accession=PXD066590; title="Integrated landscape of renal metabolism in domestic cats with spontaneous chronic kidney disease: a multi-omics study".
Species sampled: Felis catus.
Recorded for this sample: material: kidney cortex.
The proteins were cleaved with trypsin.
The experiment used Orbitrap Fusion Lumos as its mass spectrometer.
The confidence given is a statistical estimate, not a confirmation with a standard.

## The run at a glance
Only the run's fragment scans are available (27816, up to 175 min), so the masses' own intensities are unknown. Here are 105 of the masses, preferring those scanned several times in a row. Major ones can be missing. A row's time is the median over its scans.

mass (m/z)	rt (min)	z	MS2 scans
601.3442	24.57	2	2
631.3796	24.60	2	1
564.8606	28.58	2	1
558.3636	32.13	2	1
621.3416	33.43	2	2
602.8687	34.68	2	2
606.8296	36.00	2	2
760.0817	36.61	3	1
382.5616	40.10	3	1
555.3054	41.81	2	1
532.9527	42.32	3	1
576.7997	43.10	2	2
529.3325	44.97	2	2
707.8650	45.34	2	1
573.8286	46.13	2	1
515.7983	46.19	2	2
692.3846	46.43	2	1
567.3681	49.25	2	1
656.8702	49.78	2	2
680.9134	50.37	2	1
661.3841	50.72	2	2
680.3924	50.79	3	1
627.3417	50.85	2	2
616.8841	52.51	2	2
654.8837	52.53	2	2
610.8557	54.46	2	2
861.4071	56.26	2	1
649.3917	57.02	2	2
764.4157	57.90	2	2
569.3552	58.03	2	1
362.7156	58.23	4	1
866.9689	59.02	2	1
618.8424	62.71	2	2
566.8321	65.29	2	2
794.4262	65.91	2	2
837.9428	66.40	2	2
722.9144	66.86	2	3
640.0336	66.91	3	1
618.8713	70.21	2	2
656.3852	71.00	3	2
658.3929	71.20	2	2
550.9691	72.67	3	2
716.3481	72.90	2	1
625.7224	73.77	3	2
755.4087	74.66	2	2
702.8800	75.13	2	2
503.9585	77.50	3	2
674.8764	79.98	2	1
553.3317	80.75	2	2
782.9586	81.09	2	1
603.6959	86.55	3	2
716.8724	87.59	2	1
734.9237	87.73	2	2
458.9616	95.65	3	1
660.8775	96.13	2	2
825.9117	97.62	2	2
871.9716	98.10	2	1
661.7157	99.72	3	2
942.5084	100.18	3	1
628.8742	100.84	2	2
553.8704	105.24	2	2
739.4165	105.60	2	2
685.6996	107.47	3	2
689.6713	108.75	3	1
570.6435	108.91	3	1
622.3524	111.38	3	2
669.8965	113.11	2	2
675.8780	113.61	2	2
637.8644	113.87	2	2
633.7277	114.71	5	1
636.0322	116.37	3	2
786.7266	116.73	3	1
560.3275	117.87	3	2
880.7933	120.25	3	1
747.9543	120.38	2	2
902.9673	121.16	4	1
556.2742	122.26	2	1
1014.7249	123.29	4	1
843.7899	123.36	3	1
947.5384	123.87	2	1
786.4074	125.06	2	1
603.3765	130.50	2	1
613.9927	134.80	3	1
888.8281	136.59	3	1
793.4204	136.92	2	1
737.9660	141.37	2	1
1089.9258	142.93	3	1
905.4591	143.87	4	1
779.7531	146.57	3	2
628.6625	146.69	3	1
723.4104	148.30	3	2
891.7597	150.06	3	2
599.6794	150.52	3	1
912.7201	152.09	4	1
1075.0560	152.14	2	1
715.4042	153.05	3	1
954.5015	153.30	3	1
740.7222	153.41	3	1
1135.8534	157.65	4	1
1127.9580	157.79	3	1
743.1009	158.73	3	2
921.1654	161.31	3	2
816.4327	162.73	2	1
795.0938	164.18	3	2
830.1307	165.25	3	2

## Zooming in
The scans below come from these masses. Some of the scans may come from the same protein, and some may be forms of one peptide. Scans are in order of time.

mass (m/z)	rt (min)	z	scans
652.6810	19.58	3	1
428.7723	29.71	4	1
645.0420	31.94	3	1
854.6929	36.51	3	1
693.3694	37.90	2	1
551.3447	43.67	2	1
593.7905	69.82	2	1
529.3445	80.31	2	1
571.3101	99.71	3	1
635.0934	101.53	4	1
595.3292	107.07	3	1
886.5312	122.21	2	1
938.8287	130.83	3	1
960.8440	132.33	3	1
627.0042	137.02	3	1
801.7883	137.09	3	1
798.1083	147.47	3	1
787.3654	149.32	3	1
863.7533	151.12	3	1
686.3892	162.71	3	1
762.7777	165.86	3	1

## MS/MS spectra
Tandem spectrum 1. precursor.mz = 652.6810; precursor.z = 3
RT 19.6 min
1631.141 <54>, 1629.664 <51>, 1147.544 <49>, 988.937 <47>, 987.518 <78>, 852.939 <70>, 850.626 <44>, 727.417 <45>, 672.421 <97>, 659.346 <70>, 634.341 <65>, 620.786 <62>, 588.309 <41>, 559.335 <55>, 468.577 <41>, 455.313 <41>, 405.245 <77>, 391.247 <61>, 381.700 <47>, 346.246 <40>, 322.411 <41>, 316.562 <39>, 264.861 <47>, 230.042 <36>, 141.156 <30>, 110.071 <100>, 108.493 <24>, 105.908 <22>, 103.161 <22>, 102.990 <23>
Candidates, best first:
* (tmt)-KSNIHC(cam)NTIAPTAGSR, tentative, 50%
* K(tmt)SNIHC(cam)NTIAPTAGSR, tentative, 40%
Source protein: Hydroxysteroid 17-beta dehydrogenase 4 (HSD17B4, A0ABI7YJV5)
Fragment ions under the best match: 110.07 imm. H | 405.25 b5^2+ | 559.34 b3 | 588.31 y6 | 659.35 y7 | 672.42 b4 | 987.52 y10 | 1147.54 y11

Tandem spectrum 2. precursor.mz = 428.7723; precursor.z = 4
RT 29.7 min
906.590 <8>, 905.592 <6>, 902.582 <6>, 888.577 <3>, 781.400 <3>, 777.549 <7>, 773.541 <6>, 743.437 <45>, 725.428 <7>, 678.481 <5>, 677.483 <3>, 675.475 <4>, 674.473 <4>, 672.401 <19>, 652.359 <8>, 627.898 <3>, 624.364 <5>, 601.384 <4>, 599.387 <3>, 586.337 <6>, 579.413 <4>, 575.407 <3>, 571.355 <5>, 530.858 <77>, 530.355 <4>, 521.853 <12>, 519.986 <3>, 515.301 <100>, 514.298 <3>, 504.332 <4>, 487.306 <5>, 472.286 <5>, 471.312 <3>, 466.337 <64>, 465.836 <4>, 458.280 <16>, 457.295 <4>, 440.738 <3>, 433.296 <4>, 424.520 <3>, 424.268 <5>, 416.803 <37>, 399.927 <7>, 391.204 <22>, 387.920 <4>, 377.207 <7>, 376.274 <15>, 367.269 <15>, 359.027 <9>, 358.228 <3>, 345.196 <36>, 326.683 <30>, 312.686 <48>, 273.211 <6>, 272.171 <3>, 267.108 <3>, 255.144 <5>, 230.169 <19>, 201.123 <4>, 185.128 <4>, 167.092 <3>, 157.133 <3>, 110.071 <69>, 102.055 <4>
Candidates, best first:
* (tmt)-DIGHEVVK(tmt)K(tmt), firm, 99%
Source protein: Hydroxysteroid 17-beta dehydrogenase 4 (HSD17B4, A0ABI7YJV5)
Fragment ions: 102.06 imm. E | 110.07 imm. H | 230.17 tag ion | 267.11 HE internal | 326.68 b4^2+ | 345.20 b1 | 367.27 y2^2+ | 376.27 y1 | 391.20 b5^2+ | 399.93 y6^3+ | 416.80 y3^2+ | 424.27 precursor-H2O^4+ | 424.52 precursor-H2O^4+ M+1 | 440.74 b6^2+ | 458.28 b2 | 466.34 y4^2+ | 487.31 a3 | 515.30 b3 | 521.85 y5-H2O^2+ | 530.86 y5^2+ | 571.36 precursor^3+ | 599.39 y6^2+ | 624.36 a4 | 627.90 y7^2+ | 652.36 b4 | 781.40 b5

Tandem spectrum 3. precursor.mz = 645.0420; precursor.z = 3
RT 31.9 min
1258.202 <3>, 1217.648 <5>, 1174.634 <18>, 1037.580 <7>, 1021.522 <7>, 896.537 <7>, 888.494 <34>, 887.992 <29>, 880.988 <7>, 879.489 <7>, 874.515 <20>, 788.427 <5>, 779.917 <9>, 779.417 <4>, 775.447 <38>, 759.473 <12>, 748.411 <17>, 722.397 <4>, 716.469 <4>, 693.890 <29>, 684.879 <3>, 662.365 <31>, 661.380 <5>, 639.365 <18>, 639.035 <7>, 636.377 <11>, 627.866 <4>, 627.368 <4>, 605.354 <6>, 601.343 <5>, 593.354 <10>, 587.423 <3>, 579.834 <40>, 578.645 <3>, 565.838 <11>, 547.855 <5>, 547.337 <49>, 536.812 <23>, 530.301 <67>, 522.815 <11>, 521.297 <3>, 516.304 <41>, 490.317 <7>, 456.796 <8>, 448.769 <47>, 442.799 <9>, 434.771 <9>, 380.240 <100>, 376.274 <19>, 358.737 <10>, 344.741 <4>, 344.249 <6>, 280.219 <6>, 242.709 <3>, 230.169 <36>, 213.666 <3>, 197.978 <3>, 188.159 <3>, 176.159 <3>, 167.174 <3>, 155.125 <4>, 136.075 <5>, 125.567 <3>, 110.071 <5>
Candidates, best first:
* (tmt)-K(tmt)EPVC(cam)ISNGNK(tmt), firm, 99%
Source protein: 1-acylglycerol-3-phosphate O-acyltransferase ABHD5 (ABHD5, A0ABI7WDM3)
Fragment ions: 230.17 tag ion | 358.74 b2^2+ | 376.27 y1 | 456.80 b4^2+ | 490.32 y2 | 536.81 b5^2+ | 547.34 y3 | 587.42 b1 | 593.35 b6^2+ | 627.87 b7-H2O^2+ | 639.04 precursor-H2O^3+ | 639.37 precursor-NH3^3+ | 661.38 y4 | 684.88 b8-H2O^2+ | 693.89 b8^2+ | 716.47 b2 | 722.40 b9^2+ | 748.41 y5 | 779.42 b10^2+ | 1021.52 y7 | 1217.65 y9

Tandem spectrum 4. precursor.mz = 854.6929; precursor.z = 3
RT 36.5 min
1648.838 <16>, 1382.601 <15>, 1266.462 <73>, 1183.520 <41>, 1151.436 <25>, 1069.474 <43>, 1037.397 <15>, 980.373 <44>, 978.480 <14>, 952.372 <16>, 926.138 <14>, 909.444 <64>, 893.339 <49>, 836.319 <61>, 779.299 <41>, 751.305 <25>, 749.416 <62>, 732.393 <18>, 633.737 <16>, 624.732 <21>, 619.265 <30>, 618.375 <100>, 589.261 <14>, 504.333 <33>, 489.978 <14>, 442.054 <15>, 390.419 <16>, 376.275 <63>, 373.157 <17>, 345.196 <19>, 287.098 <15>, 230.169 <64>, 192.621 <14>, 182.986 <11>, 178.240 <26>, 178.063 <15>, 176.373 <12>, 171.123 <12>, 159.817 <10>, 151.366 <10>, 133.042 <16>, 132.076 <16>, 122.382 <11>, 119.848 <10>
Candidates, best first:
* (tmt)-DGGC(cam)C(cam)GGSGNDLNC(cam)C(cam)MNQK(tmt), firm, 99%
Source protein: Xanthine dehydrogenase/oxidase (XDH, Q9MYW6)
Fragment ions: 133.04 imm. C(cam) | 230.17 tag ion | 287.10 GND internal | 345.20 b1 | 376.28 y1 | 504.33 y2 | 618.38 y3 | 619.27 b4 | 732.39 y4-NH3 | 749.42 y4 | 751.31 a5 | 779.30 b5 | 836.32 b6 | 893.34 b7 | 909.44 y5 | 952.37 a8 | 980.37 b8 | 1037.40 b9 | 1069.47 y6 | 1151.44 b10 | 1183.52 y7 | 1266.46 b11

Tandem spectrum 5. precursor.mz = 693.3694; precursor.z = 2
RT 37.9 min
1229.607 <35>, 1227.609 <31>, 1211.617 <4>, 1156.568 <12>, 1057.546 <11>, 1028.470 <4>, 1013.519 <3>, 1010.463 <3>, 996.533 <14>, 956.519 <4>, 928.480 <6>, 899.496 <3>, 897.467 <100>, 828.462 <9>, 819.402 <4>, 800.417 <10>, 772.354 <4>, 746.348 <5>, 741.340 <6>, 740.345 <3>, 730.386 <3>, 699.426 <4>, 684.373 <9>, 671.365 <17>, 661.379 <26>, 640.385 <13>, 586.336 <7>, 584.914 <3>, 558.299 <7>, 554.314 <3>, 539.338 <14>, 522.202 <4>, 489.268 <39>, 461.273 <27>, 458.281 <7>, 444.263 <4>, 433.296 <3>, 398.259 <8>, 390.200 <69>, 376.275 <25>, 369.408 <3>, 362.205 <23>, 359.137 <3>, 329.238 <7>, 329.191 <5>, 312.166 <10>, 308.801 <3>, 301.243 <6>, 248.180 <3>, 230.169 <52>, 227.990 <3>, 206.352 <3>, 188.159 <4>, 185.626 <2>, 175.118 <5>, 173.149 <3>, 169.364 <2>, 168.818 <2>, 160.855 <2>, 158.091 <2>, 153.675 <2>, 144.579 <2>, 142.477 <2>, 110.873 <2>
Candidates, best first:
* (tmt)-C(cam)VPC(cam)TYK(tmt), firm, 99%
Source protein: 1-acylglycerol-3-phosphate O-acyltransferase ABHD5 (ABHD5, A0ABI7WDM3)
Fragment ions: 230.17 tag ion | 359.14 PC(cam)T internal | 362.21 a1 | 376.28 y1 | 390.20 b1 | 461.27 a2 | 489.27 b2 | 522.20 PC(cam)TY internal | 539.34 y2 | 640.39 y3 | 746.35 b4 | 800.42 y4 | 897.47 y5 | 996.53 y6 | 1010.46 b6

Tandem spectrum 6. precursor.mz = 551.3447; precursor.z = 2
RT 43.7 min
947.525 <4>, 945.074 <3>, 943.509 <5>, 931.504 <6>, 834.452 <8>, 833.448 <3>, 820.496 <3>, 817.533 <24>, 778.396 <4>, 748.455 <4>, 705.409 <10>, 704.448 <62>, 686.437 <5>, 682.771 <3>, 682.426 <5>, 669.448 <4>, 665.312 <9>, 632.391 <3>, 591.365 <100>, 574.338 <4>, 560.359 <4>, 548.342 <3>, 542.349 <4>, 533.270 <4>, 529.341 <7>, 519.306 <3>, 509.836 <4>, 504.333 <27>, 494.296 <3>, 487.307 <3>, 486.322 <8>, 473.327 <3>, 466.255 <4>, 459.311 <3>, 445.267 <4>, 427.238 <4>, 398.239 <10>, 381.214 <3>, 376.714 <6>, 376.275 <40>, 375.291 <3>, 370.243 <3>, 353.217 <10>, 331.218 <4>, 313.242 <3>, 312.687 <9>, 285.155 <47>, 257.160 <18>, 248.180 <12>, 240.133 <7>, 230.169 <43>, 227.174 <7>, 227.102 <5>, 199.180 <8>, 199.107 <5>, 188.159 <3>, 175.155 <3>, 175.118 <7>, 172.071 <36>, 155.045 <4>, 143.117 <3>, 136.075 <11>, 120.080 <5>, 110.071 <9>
Candidates, best first:
* GNILLSQK(tmt), firm, 99%
Source protein: Hydroxysteroid 17-beta dehydrogenase 4 (HSD17B4, A0ABI7YJV5)
Fragment ions: 155.05 b2-NH3 | 172.07 b2 | 199.18 IL-CO internal | 227.17 IL internal | 230.17 tag ion | 257.16 a3 | 285.16 b3 | 370.24 a4 | 376.28 y1 | 381.21 b4-NH3 | 398.24 b4 | 486.32 y2-H2O | 487.31 y2-NH3 | 494.30 b5-NH3 | 504.33 y2 | 574.34 y3-NH3 | 591.37 y3 | 686.44 y4-H2O | 704.45 y4 | 817.53 y5

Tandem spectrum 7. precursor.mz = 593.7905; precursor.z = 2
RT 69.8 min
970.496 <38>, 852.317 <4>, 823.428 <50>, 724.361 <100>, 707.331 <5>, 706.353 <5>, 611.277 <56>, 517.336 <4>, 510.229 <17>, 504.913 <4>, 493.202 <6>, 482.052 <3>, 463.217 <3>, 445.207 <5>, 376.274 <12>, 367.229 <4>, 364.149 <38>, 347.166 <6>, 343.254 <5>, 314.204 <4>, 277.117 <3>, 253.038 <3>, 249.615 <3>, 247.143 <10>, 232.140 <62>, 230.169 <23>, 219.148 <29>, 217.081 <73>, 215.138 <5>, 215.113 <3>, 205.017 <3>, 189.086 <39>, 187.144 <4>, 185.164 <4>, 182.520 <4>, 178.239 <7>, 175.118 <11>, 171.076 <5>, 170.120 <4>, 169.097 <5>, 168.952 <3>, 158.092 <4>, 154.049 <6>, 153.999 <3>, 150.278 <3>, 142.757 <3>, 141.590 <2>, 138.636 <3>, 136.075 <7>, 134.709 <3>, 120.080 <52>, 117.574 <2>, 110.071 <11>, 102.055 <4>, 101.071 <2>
Candidates, best first:
* SEFVLTYDGR, firm, 99%
Source protein: 3'-phosphoadenosine 5'-phosphosulfate synthase 2 (PAPSS2, A0ABI7WD07)
Fragment ions: 102.06 imm. E | 120.08 imm. F | 136.08 imm. Y | 158.09 y1-NH3 | 175.12 y1 | 187.14 LT-CO internal | 189.09 a2 | 215.11 y2-NH3 | 215.14 LT internal | 217.08 b2 | 219.15 FV-CO internal | 232.14 y2 | 247.14 FV internal | 277.12 EF internal | 314.20 VLT internal | 347.17 y3 | 364.15 b3 | 445.21 b4-H2O | 463.22 b4 | 493.20 y4-NH3 | 510.23 y4 | 611.28 y5 | 706.35 y6-H2O | 707.33 y6-NH3 | 724.36 y6 | 823.43 y7 | 970.50 y8

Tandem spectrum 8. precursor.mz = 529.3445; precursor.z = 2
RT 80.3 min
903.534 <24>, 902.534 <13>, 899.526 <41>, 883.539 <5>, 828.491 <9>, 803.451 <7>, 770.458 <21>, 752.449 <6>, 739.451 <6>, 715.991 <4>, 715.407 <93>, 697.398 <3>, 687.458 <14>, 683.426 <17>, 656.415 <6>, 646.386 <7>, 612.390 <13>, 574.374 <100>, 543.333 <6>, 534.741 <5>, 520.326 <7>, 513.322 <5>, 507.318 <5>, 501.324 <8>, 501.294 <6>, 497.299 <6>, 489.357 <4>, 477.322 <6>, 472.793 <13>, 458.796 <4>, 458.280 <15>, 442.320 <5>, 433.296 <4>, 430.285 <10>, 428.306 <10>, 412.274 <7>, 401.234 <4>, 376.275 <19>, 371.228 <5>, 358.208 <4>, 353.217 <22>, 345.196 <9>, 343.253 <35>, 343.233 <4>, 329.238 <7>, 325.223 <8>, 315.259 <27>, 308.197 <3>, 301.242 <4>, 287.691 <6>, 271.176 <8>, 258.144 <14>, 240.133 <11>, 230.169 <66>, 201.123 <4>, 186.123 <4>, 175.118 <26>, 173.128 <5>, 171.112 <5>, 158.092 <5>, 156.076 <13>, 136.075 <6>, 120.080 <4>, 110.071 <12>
Candidates, best first:
* GLSIIPTK(tmt), firm, 99%
Source protein: Xanthine dehydrogenase/oxidase (XDH, Q9MYW6)
Fragment ions: 171.11 b2 | 230.17 tag ion | 240.13 b3-H2O | 258.14 b3 | 343.23 a4 | 353.22 b4-H2O | 371.23 b4 | 376.28 y1 | 477.32 y2 | 574.37 y3 | 687.46 y4

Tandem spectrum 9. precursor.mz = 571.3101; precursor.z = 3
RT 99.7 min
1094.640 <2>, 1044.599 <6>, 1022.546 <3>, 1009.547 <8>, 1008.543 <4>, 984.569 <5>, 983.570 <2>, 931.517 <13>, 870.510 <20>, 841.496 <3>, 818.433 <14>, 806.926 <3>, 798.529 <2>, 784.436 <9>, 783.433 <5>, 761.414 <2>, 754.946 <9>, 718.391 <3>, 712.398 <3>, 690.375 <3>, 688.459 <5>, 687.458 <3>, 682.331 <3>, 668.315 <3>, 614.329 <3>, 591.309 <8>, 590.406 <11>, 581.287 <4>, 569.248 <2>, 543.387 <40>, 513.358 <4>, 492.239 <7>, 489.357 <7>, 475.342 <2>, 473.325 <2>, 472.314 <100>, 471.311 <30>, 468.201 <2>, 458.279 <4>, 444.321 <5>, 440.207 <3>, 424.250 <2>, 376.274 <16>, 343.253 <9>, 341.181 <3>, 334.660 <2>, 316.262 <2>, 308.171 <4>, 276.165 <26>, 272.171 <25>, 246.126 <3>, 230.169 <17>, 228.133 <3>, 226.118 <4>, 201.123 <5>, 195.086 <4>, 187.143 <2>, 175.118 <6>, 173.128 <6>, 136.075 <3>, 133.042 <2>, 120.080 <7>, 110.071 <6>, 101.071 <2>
Candidates, best first:
* VTC(cam)IGHIIGAVVTDTR, firm, 99%
Source protein: Xanthine dehydrogenase/oxidase (XDH, Q9MYW6)
Fragment ions: 110.07 imm. H | 133.04 imm. C(cam) | 173.13 a2 | 175.12 y1 | 201.12 b2 | 228.13 GAV internal | 276.17 y2 | 308.17 IGH internal | 334.66 b6^2+ | 468.20 C(cam)IGH internal | 492.24 y4 | 591.31 y5 | 668.32 b6 | 690.38 y6 | 761.41 y7 | 806.93 y15^2+ | 818.43 y8 | 931.52 y9 | 1022.55 b10 | 1044.60 y10

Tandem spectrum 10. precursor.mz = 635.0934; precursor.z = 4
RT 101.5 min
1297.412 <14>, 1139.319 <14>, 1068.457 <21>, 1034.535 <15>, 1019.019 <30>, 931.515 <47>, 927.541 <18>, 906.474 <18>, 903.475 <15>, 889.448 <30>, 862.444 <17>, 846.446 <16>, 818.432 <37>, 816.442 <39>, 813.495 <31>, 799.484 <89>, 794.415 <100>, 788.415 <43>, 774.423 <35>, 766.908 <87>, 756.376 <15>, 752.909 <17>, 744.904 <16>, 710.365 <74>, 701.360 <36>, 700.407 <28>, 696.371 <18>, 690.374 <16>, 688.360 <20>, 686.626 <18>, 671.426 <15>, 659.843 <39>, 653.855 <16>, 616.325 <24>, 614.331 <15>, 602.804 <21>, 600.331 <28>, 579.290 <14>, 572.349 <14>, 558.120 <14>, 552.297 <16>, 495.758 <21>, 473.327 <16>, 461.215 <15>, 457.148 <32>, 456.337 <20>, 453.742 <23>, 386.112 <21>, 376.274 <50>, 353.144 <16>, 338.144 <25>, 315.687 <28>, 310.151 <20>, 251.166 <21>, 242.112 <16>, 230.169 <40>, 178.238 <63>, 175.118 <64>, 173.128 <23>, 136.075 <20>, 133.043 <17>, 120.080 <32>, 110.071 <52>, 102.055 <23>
Candidates, best first:
* (tmt)-TSSAREELQSTLVFEEIGRR, firm, 99%
Source protein: Hydroxysteroid 17-beta dehydrogenase 4 (HSD17B4, A0ABI7YJV5)
Fragment ions: 102.06 imm. E | 120.08 imm. F | 175.12 y1 | 230.17 tag ion | 251.17 y4^2+ | 315.69 y5^2+ | 453.74 y7^2+ | 495.76 b7^2+ | 552.30 b8^2+ | 616.33 b9^2+ | 653.86 y11^2+ | 659.84 b10^2+ | 701.36 b11-H2O^2+ | 710.37 b11^2+ | 766.91 b12^2+ | 774.42 y13^2+ | 788.42 b19^3+ | 816.44 b13^2+ | 889.45 y7-NH3 | 903.48 y15^2+ | 906.47 y7 | 1019.02 b16^2+

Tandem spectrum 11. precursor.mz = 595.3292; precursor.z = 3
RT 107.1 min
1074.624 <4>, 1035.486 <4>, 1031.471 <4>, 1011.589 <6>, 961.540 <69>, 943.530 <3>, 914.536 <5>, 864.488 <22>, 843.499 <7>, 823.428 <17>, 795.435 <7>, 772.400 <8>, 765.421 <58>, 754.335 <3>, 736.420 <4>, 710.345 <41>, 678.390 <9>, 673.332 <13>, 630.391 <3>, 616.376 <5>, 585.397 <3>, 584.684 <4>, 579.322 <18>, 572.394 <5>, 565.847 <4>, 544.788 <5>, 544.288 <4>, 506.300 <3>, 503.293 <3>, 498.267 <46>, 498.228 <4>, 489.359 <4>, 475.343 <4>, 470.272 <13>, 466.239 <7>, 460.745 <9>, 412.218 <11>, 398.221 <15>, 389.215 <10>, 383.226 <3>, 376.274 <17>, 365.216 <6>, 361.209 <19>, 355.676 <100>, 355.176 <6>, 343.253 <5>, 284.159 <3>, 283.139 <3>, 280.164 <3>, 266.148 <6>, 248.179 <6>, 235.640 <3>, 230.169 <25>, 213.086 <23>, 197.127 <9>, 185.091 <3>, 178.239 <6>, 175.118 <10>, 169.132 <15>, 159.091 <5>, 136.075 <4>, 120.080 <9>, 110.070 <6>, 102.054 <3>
Candidates, best first:
* (tmt)-MHPDIPVSVIYGAR, firm, 99%
Source protein: 1-acylglycerol-3-phosphate O-acyltransferase ABHD5 (ABHD5, A0ABI7WDM3)
Fragment ions: 110.07 imm. H | 136.08 imm. Y | 169.13 PV-CO internal | 175.12 y1 | 185.09 PD-CO internal | 197.13 PV internal | 213.09 PD internal | 230.17 tag ion | 266.15 PVS-H2O internal | 284.16 PVS internal | 355.68 b4^2+ | 361.21 b1 | 383.23 PVSV internal | 412.22 b5^2+ | 460.75 b6^2+ | 466.24 y4 | 470.27 a2 | 498.27 b2 | 544.79 b8-H2O^2+ | 579.32 y5 | 678.39 y6 | 710.35 b4 | 765.42 y7 | 795.44 a5 | 823.43 b5 | 864.49 y8 | 943.53 y9-H2O | 961.54 y9 | 1074.62 y10

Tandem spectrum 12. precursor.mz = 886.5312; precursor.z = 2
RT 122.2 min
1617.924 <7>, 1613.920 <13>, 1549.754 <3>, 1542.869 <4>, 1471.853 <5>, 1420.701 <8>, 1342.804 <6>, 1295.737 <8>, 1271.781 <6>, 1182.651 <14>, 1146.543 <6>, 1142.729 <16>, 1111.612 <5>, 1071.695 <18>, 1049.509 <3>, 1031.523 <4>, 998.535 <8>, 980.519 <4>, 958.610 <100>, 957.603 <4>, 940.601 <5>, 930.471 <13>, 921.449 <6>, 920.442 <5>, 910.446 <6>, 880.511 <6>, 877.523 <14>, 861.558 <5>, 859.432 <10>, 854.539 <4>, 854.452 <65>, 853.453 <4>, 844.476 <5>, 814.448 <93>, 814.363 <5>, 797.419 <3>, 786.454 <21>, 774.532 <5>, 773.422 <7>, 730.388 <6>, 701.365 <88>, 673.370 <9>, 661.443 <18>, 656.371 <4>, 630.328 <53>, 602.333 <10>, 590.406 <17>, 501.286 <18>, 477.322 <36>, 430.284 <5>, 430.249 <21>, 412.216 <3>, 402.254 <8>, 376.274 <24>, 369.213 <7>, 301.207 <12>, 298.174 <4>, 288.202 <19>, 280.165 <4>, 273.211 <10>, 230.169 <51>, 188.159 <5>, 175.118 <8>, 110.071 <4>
Candidates, best first:
* (tmt)-AEAEALPSLAITK(tmt), firm, 99%
Source protein: 3'-phosphoadenosine 5'-phosphosulfate synthase 2 (PAPSS2, A0ABI7WD07)
Fragment ions: 230.17 tag ion | 273.21 a1 | 280.17 LPS-H2O internal | 298.17 LPS internal | 301.21 b1 | 369.21 ALPS internal | 376.27 y1 | 402.25 a2 | 430.25 b2 | 477.32 y2 | 501.29 b3 | 590.41 y3 | 602.33 a4 | 630.33 b4 | 661.44 y4 | 673.37 a5 | 701.37 b5 | 774.53 y5 | 786.45 a6 | 814.45 b6 | 861.56 y6 | 877.52 precursor-H2O^2+ | 940.60 y7-H2O | 958.61 y7 | 980.52 b8-H2O | 998.54 b8 | 1071.70 y8 | 1111.61 b9 | 1142.73 y9 | 1182.65 b10 | 1271.78 y10 | 1295.74 b11 | 1342.80 y11 | 1471.85 y12

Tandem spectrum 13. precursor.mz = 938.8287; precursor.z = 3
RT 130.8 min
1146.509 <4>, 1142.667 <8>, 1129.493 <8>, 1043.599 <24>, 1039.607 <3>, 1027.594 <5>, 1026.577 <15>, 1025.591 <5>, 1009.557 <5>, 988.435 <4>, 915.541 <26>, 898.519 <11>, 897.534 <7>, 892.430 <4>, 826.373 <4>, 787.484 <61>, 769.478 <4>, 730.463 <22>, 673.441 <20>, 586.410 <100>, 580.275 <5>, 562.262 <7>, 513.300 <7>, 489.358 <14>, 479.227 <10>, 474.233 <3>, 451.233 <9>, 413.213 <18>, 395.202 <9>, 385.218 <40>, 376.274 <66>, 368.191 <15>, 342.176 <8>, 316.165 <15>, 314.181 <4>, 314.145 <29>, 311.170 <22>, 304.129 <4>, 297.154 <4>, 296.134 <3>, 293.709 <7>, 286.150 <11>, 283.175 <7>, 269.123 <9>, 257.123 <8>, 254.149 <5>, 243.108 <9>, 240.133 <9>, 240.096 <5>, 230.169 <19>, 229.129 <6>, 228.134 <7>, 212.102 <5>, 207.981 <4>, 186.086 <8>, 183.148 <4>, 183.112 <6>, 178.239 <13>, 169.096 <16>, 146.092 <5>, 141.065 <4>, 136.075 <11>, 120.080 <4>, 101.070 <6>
Candidates, best first: unidentified

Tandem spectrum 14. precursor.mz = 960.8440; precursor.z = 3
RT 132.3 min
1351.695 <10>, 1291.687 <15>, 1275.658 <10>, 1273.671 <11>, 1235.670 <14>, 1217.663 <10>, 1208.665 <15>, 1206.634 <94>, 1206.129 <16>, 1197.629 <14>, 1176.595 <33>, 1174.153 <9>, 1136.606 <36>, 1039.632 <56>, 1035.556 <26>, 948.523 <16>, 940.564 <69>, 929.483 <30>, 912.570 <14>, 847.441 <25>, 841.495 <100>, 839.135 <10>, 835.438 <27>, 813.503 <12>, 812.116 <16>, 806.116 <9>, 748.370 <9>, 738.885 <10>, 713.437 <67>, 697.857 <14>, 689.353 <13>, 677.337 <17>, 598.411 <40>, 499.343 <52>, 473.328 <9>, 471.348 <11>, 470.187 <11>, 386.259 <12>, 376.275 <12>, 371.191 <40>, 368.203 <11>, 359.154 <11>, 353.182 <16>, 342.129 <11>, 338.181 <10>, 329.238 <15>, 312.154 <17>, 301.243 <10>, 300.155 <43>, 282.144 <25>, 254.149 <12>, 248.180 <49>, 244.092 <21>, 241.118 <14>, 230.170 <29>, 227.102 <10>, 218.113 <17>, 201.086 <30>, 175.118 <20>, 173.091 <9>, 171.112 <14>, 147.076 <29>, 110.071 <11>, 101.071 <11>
Candidates, best first:
* EAVAVPNRPPDAVLTDVTSLNQAALYR, good, 90%
Source protein: Hydroxysteroid 17-beta dehydrogenase 4 (HSD17B4, A0ABI7YJV5)
Fragment ions: 101.07 imm. Q | 173.09 a2 | 175.12 y1 | 201.09 b2 | 282.14 b3-H2O | 300.16 b3 | 338.18 y2 | 353.18 b4-H2O | 368.20 PNR internal | 371.19 b4 | 677.34 PNRPPD internal | 835.44 y7 | 948.52 y8 | 1035.56 y9 | 1136.61 y10 | 1197.63 y22-NH3^2+ | 1206.13 y22^2+ | 1206.63 b24-H2O^2+ | 1217.66 y11-H2O | 1235.67 y11

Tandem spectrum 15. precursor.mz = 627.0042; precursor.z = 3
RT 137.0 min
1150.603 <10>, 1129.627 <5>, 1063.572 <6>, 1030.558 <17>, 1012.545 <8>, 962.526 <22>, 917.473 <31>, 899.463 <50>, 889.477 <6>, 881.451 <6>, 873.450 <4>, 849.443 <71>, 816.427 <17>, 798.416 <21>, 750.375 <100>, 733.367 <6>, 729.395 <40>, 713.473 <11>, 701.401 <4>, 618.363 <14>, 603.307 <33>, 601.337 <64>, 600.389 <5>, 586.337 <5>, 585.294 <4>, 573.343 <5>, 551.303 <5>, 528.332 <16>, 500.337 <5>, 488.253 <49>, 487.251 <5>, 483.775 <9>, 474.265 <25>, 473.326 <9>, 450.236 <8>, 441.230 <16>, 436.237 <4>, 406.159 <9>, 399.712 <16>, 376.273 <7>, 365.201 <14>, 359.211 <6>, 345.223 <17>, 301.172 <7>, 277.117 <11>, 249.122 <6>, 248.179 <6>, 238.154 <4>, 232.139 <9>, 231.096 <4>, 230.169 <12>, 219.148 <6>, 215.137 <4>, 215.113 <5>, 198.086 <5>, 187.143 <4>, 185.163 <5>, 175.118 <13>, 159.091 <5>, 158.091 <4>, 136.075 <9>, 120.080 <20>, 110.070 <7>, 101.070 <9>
Candidates, best first:
* (tmt)-EELQSTLVFEEIGR, firm, 99%
Source protein: Hydroxysteroid 17-beta dehydrogenase 4 (HSD17B4, A0ABI7YJV5)
Fragment ions: 101.07 imm. Q | 120.08 imm. F | 158.09 y1-NH3 | 175.12 y1 | 187.14 TL-CO internal | 215.11 y2-NH3 | 215.14 TL internal | 230.17 tag ion | 232.14 y2 | 249.12 FE-CO internal | 277.12 FE internal | 345.22 y3 | 359.21 b1 | 406.16 FEE internal | 474.27 y4 | 488.25 b2 | 573.34 a3 | 585.29 y5-H2O | 601.34 b3 | 603.31 y5 | 701.40 a4 | 729.40 b4 | 750.38 y6 | 798.42 b5-H2O | 816.43 b5 | 849.44 y7 | 889.48 a6 | 899.46 b6-H2O | 917.47 b6 | 962.53 y8 | 1012.55 b7-H2O | 1030.56 b7 | 1063.57 y9 | 1129.63 b8 | 1150.60 y10

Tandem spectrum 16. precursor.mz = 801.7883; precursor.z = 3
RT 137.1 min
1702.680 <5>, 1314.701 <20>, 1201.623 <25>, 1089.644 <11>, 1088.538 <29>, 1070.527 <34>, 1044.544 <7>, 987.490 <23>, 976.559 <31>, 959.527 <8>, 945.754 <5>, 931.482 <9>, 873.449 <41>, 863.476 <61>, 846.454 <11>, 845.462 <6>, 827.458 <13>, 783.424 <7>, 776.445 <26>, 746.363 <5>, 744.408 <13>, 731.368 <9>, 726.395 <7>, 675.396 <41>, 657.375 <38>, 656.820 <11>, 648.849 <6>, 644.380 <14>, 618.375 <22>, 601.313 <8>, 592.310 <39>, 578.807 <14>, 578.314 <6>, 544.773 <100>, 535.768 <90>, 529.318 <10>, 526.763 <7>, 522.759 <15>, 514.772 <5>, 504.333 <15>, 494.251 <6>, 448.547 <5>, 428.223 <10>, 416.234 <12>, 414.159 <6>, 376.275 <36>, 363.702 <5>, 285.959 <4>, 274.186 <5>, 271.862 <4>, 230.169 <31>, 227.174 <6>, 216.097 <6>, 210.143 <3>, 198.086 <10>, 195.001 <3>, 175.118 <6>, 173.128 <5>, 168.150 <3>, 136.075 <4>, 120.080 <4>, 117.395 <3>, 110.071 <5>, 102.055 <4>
Candidates, best first:
* (tmt)-ADLQSENTLLILSTGNQK(tmt), firm, 99%
Source protein: VWFA domain-containing protein (ITGA1, A0ABI7XSL0)
Fragment ions: 102.06 imm. E | 198.09 QS-H2O internal | 216.10 QS internal | 227.17 LL internal | 230.17 tag ion | 376.28 y1 | 416.23 b2 | 504.33 y2 | 529.32 b3 | 618.38 y3 | 657.38 b4 | 675.40 y4 | 726.40 b5-H2O | 744.41 b5 | 776.45 y5 | 845.46 y6-H2O | 846.45 y6-NH3 | 863.48 y6 | 873.45 b6 | 959.53 y7-NH3 | 976.56 y7 | 987.49 b7 | 1070.53 b8-H2O | 1088.54 b8 | 1089.64 y8 | 1201.62 b9 | 1314.70 b10

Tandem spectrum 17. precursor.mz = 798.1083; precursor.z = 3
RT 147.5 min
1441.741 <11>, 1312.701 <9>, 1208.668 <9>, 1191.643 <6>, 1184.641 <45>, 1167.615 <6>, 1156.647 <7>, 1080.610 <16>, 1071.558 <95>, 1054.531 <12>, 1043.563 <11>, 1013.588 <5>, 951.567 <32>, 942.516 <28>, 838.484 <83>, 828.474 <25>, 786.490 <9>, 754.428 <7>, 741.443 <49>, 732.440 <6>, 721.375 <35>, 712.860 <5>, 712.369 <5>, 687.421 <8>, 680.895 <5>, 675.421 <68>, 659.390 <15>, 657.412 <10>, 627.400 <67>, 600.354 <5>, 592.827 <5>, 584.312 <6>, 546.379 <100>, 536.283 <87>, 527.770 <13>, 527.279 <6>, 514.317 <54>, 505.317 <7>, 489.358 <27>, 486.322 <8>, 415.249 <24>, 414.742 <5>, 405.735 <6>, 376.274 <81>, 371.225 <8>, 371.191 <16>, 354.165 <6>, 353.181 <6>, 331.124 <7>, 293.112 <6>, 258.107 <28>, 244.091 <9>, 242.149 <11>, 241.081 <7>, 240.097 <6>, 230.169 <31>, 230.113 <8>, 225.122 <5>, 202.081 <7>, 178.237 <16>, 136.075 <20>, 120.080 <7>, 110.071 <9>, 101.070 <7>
Candidates, best first:
* (tmt)-GQVLNSNELQELYEGLK(tmt), firm, 99%
Source protein: Pyridoxal kinase (PDXK, A0ABI7XNQ4)
Fragment ions: 101.07 imm. Q | 136.08 imm. Y | 202.08 NS internal | 230.11 QE-CO internal | 230.17 tag ion | 240.10 QE-H2O internal | 242.15 LQ internal | 244.09 NE internal | 258.11 QE internal | 293.11 YE internal | 331.12 SNE internal | 353.18 ELQ-H2O internal | 371.19 ELQ internal | 376.27 y1 | 415.25 b2 | 486.32 a3 | 489.36 y2 | 514.32 b3 | 546.38 y3 | 627.40 b4 | 657.41 y4-H2O | 675.42 y4 | 741.44 b5 | 828.47 b6 | 838.48 y5 | 942.52 b7 | 951.57 y6 | 1043.56 a8 | 1054.53 b8-NH3 | 1071.56 b8 | 1080.61 y7 | 1156.65 a9 | 1167.62 b9-NH3 | 1184.64 b9 | 1191.64 y8-NH3 | 1208.67 y8 | 1312.70 b10 | 1441.74 b11

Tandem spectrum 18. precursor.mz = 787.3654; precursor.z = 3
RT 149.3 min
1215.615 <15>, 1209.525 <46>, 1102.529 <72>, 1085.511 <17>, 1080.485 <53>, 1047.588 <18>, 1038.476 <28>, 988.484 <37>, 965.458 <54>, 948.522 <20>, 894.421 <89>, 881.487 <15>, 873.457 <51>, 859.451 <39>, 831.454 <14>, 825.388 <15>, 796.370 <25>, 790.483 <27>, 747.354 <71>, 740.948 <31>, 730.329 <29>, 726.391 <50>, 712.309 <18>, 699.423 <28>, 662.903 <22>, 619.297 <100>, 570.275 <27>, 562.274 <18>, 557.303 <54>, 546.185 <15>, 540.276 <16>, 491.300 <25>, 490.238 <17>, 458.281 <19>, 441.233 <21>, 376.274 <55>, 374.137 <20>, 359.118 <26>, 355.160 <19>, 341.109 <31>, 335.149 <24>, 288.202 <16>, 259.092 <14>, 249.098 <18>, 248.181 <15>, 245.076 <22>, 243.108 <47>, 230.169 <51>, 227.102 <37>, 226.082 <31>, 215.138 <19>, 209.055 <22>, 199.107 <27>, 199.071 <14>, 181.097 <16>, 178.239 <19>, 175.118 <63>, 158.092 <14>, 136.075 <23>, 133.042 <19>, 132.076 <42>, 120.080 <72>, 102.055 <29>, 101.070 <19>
Candidates, best first:
* NQPEPTIEEIEDAFQGNLC(cam)R, firm, 99%
Source protein: Xanthine dehydrogenase/oxidase (XDH, Q9MYW6)
Fragment ions: 101.07 imm. Q | 102.06 imm. E | 120.08 imm. F | 133.04 imm. C(cam) | 158.09 y1-NH3 | 175.12 y1 | 226.08 b2-NH3 | 243.11 b2 | 335.15 y2 | 355.16 QPE internal | 441.23 EPTI internal | 562.27 y4 | 570.28 PTIEE internal | 619.30 y5 | 730.33 y6-NH3 | 747.35 y6 | 894.42 y7 | 965.46 y8 | 1038.48 b9 | 1080.49 y9 | 1209.53 y10

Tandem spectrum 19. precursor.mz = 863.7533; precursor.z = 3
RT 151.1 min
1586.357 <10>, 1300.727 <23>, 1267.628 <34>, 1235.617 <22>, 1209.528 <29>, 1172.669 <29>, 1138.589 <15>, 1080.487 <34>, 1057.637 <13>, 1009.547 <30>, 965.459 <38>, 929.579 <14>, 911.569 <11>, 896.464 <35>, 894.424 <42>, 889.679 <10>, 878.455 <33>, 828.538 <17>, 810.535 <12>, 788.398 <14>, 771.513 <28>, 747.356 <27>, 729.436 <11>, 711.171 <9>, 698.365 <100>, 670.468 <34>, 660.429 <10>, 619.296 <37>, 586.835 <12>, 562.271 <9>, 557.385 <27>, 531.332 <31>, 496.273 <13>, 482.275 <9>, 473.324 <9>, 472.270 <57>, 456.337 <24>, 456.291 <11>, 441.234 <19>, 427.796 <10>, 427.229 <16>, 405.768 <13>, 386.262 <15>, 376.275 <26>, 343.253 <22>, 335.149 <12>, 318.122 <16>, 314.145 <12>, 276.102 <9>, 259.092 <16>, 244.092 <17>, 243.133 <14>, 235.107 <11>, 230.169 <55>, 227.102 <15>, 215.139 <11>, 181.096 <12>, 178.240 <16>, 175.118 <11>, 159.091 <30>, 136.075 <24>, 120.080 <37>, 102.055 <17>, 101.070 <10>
Against scan 18, this peptide measures about 229.16 Da heavier. The peaks in common include scan 18's y2, y4, y5, y6, y7, y8, y9 and y10. Moved by the same mass: that scan's b2 to 472.27, b9 to 1267.63.
Candidates, best first:
* (tmt)-NQPEPTIEEIEDAFQGNLC(cam)R, firm, 99%
Source protein: Xanthine dehydrogenase/oxidase (XDH, Q9MYW6)
Fragment ions: 101.07 imm. Q | 102.06 imm. E | 120.08 imm. F | 175.12 y1 | 215.14 TI internal | 227.10 PE internal | 230.17 tag ion | 243.13 IE internal | 259.09 EE internal | 318.12 y2-NH3 | 335.15 y2 | 441.23 EPTI internal | 472.27 b2 | 562.27 y4 | 619.30 y5 | 698.37 b4 | 747.36 y6 | 878.46 b6-H2O | 894.42 y7 | 896.46 b6 | 965.46 y8 | 1009.55 b7 | 1080.49 y9 | 1138.59 b8 | 1209.53 y10 | 1267.63 b9

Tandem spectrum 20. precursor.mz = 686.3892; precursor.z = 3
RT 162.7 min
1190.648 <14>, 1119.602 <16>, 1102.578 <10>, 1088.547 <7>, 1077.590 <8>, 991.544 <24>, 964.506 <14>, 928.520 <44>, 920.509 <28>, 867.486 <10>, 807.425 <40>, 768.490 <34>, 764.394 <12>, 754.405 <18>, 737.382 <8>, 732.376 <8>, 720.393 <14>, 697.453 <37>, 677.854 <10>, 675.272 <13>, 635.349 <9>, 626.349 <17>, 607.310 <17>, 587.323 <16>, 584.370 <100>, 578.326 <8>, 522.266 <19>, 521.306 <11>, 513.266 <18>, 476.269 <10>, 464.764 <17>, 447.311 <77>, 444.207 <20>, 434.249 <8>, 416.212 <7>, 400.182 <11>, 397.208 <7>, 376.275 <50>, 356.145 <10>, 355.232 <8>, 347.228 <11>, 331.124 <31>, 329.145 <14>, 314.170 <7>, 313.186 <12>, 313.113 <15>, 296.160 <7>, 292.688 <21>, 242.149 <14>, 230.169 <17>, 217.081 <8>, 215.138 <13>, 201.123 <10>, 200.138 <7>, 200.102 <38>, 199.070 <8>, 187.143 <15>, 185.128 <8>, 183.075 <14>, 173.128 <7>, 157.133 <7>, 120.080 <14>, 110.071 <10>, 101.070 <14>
Candidates, best first:
* TLLAPEEILLSIEIPYSR, good, 90%
Source protein: Xanthine dehydrogenase/oxidase (XDH, Q9MYW6)
Fragment ions: 187.14 a2 | 215.14 b2 | 522.27 y4 | 587.32 y10-NH3^2+ | 635.35 y5 | 754.41 b7 | 764.39 y6 | 867.49 b8 | 964.51 y8 | 1077.59 y9

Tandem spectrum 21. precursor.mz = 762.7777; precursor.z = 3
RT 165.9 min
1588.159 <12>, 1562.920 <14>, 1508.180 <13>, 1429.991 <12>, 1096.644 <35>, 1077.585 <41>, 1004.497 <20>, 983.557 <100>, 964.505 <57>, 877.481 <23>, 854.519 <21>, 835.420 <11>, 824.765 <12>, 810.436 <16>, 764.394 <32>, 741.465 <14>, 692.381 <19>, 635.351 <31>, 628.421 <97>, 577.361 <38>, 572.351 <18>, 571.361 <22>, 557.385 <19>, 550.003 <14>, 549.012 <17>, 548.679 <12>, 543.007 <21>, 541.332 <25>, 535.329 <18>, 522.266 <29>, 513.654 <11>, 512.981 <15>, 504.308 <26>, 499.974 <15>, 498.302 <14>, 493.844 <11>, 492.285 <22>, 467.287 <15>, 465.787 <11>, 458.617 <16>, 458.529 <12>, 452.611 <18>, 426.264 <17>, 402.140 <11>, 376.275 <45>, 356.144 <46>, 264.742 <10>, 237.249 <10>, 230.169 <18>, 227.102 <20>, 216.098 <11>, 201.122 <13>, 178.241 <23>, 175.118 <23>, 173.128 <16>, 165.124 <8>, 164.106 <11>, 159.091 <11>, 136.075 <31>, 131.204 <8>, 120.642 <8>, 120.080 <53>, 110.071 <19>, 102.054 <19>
Relative to scan 20, this peptide measures about 229.17 Da heavier. Recurring here: that scan's y4, y5, y6, y8 and y9. Shifted by that mass: scan 20's b7 to 983.56, b8 to 1096.64.
Candidates, best first:
* (tmt)-TLLAPEEILLSIEIPYSR, firm, 99%
Source protein: Xanthine dehydrogenase/oxidase (XDH, Q9MYW6)
Fragment ions: 102.05 imm. E | 136.08 imm. Y | 175.12 y1 | 230.17 tag ion | 356.14 PEE internal | 522.27 y4 | 557.39 b3 | 628.42 b4 | 635.35 y5 | 764.39 y6 | 854.52 b6 | 877.48 y7 | 964.51 y8 | 983.56 b7 | 1077.59 y9 | 1096.64 b8

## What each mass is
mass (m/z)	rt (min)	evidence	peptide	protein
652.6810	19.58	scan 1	(tmt)-KSNIHC(cam)NTIAPTAGSR (site uncertain)	HSD17B4
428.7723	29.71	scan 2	(tmt)-DIGHEVVK(tmt)K(tmt)	HSD17B4
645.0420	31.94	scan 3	(tmt)-K(tmt)EPVC(cam)ISNGNK(tmt)	ABHD5
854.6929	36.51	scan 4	(tmt)-DGGC(cam)C(cam)GGSGNDLNC(cam)C(cam)MNQK(tmt)	XDH
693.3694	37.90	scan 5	(tmt)-C(cam)VPC(cam)TYK(tmt)	ABHD5
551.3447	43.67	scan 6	GNILLSQK(tmt)	HSD17B4
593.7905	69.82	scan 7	SEFVLTYDGR	PAPSS2
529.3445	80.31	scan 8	GLSIIPTK(tmt)	XDH
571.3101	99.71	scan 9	VTC(cam)IGHIIGAVVTDTR	XDH
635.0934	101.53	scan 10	(tmt)-TSSAREELQSTLVFEEIGRR	HSD17B4
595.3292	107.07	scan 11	(tmt)-MHPDIPVSVIYGAR	ABHD5
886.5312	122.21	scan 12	(tmt)-AEAEALPSLAITK(tmt)	PAPSS2
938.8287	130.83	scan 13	unlabelled	-
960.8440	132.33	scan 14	EAVAVPNRPPDAVLTDVTSLNQAALYR	HSD17B4
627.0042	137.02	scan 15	(tmt)-EELQSTLVFEEIGR	HSD17B4
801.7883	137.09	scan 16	(tmt)-ADLQSENTLLILSTGNQK(tmt)	ITGA1
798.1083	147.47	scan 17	(tmt)-GQVLNSNELQELYEGLK(tmt)	PDXK
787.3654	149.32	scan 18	NQPEPTIEEIEDAFQGNLC(cam)R	XDH
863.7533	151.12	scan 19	(tmt)-NQPEPTIEEIEDAFQGNLC(cam)R	XDH
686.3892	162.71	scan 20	TLLAPEEILLSIEIPYSR	XDH
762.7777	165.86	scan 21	(tmt)-TLLAPEEILLSIEIPYSR	XDH

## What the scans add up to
- Scans 1, 2, 6, 10, 14 and 15: 6 peptides of Hydroxysteroid 17-beta dehydrogenase 4 (HSD17B4, A0ABI7YJV5). These scans cover residues 185-200, 481-507, 616-635, 638-646 and 719-726 of its 737 residues.
- Scans 3, 5 and 11: 3 peptides of 1-acylglycerol-3-phosphate O-acyltransferase ABHD5 (ABHD5, A0ABI7WDM3). These scans cover residues 45-62 and 284-297 of its 349 residues.
- Scans 4, 8, 9, 18, 19, 20 and 21: 5 peptides of Xanthine dehydrogenase/oxidase (XDH, Q9MYW6). These scans cover residues 130-149, 166-184, 394-411, 659-674 and 996-1003 of its 1331 residues.
- Scans 7 and 12: 2 peptides of 3'-phosphoadenosine 5'-phosphosulfate synthase 2 (PAPSS2, A0ABI7WD07). These scans cover residues 250-262 and 325-334 of its 626 residues.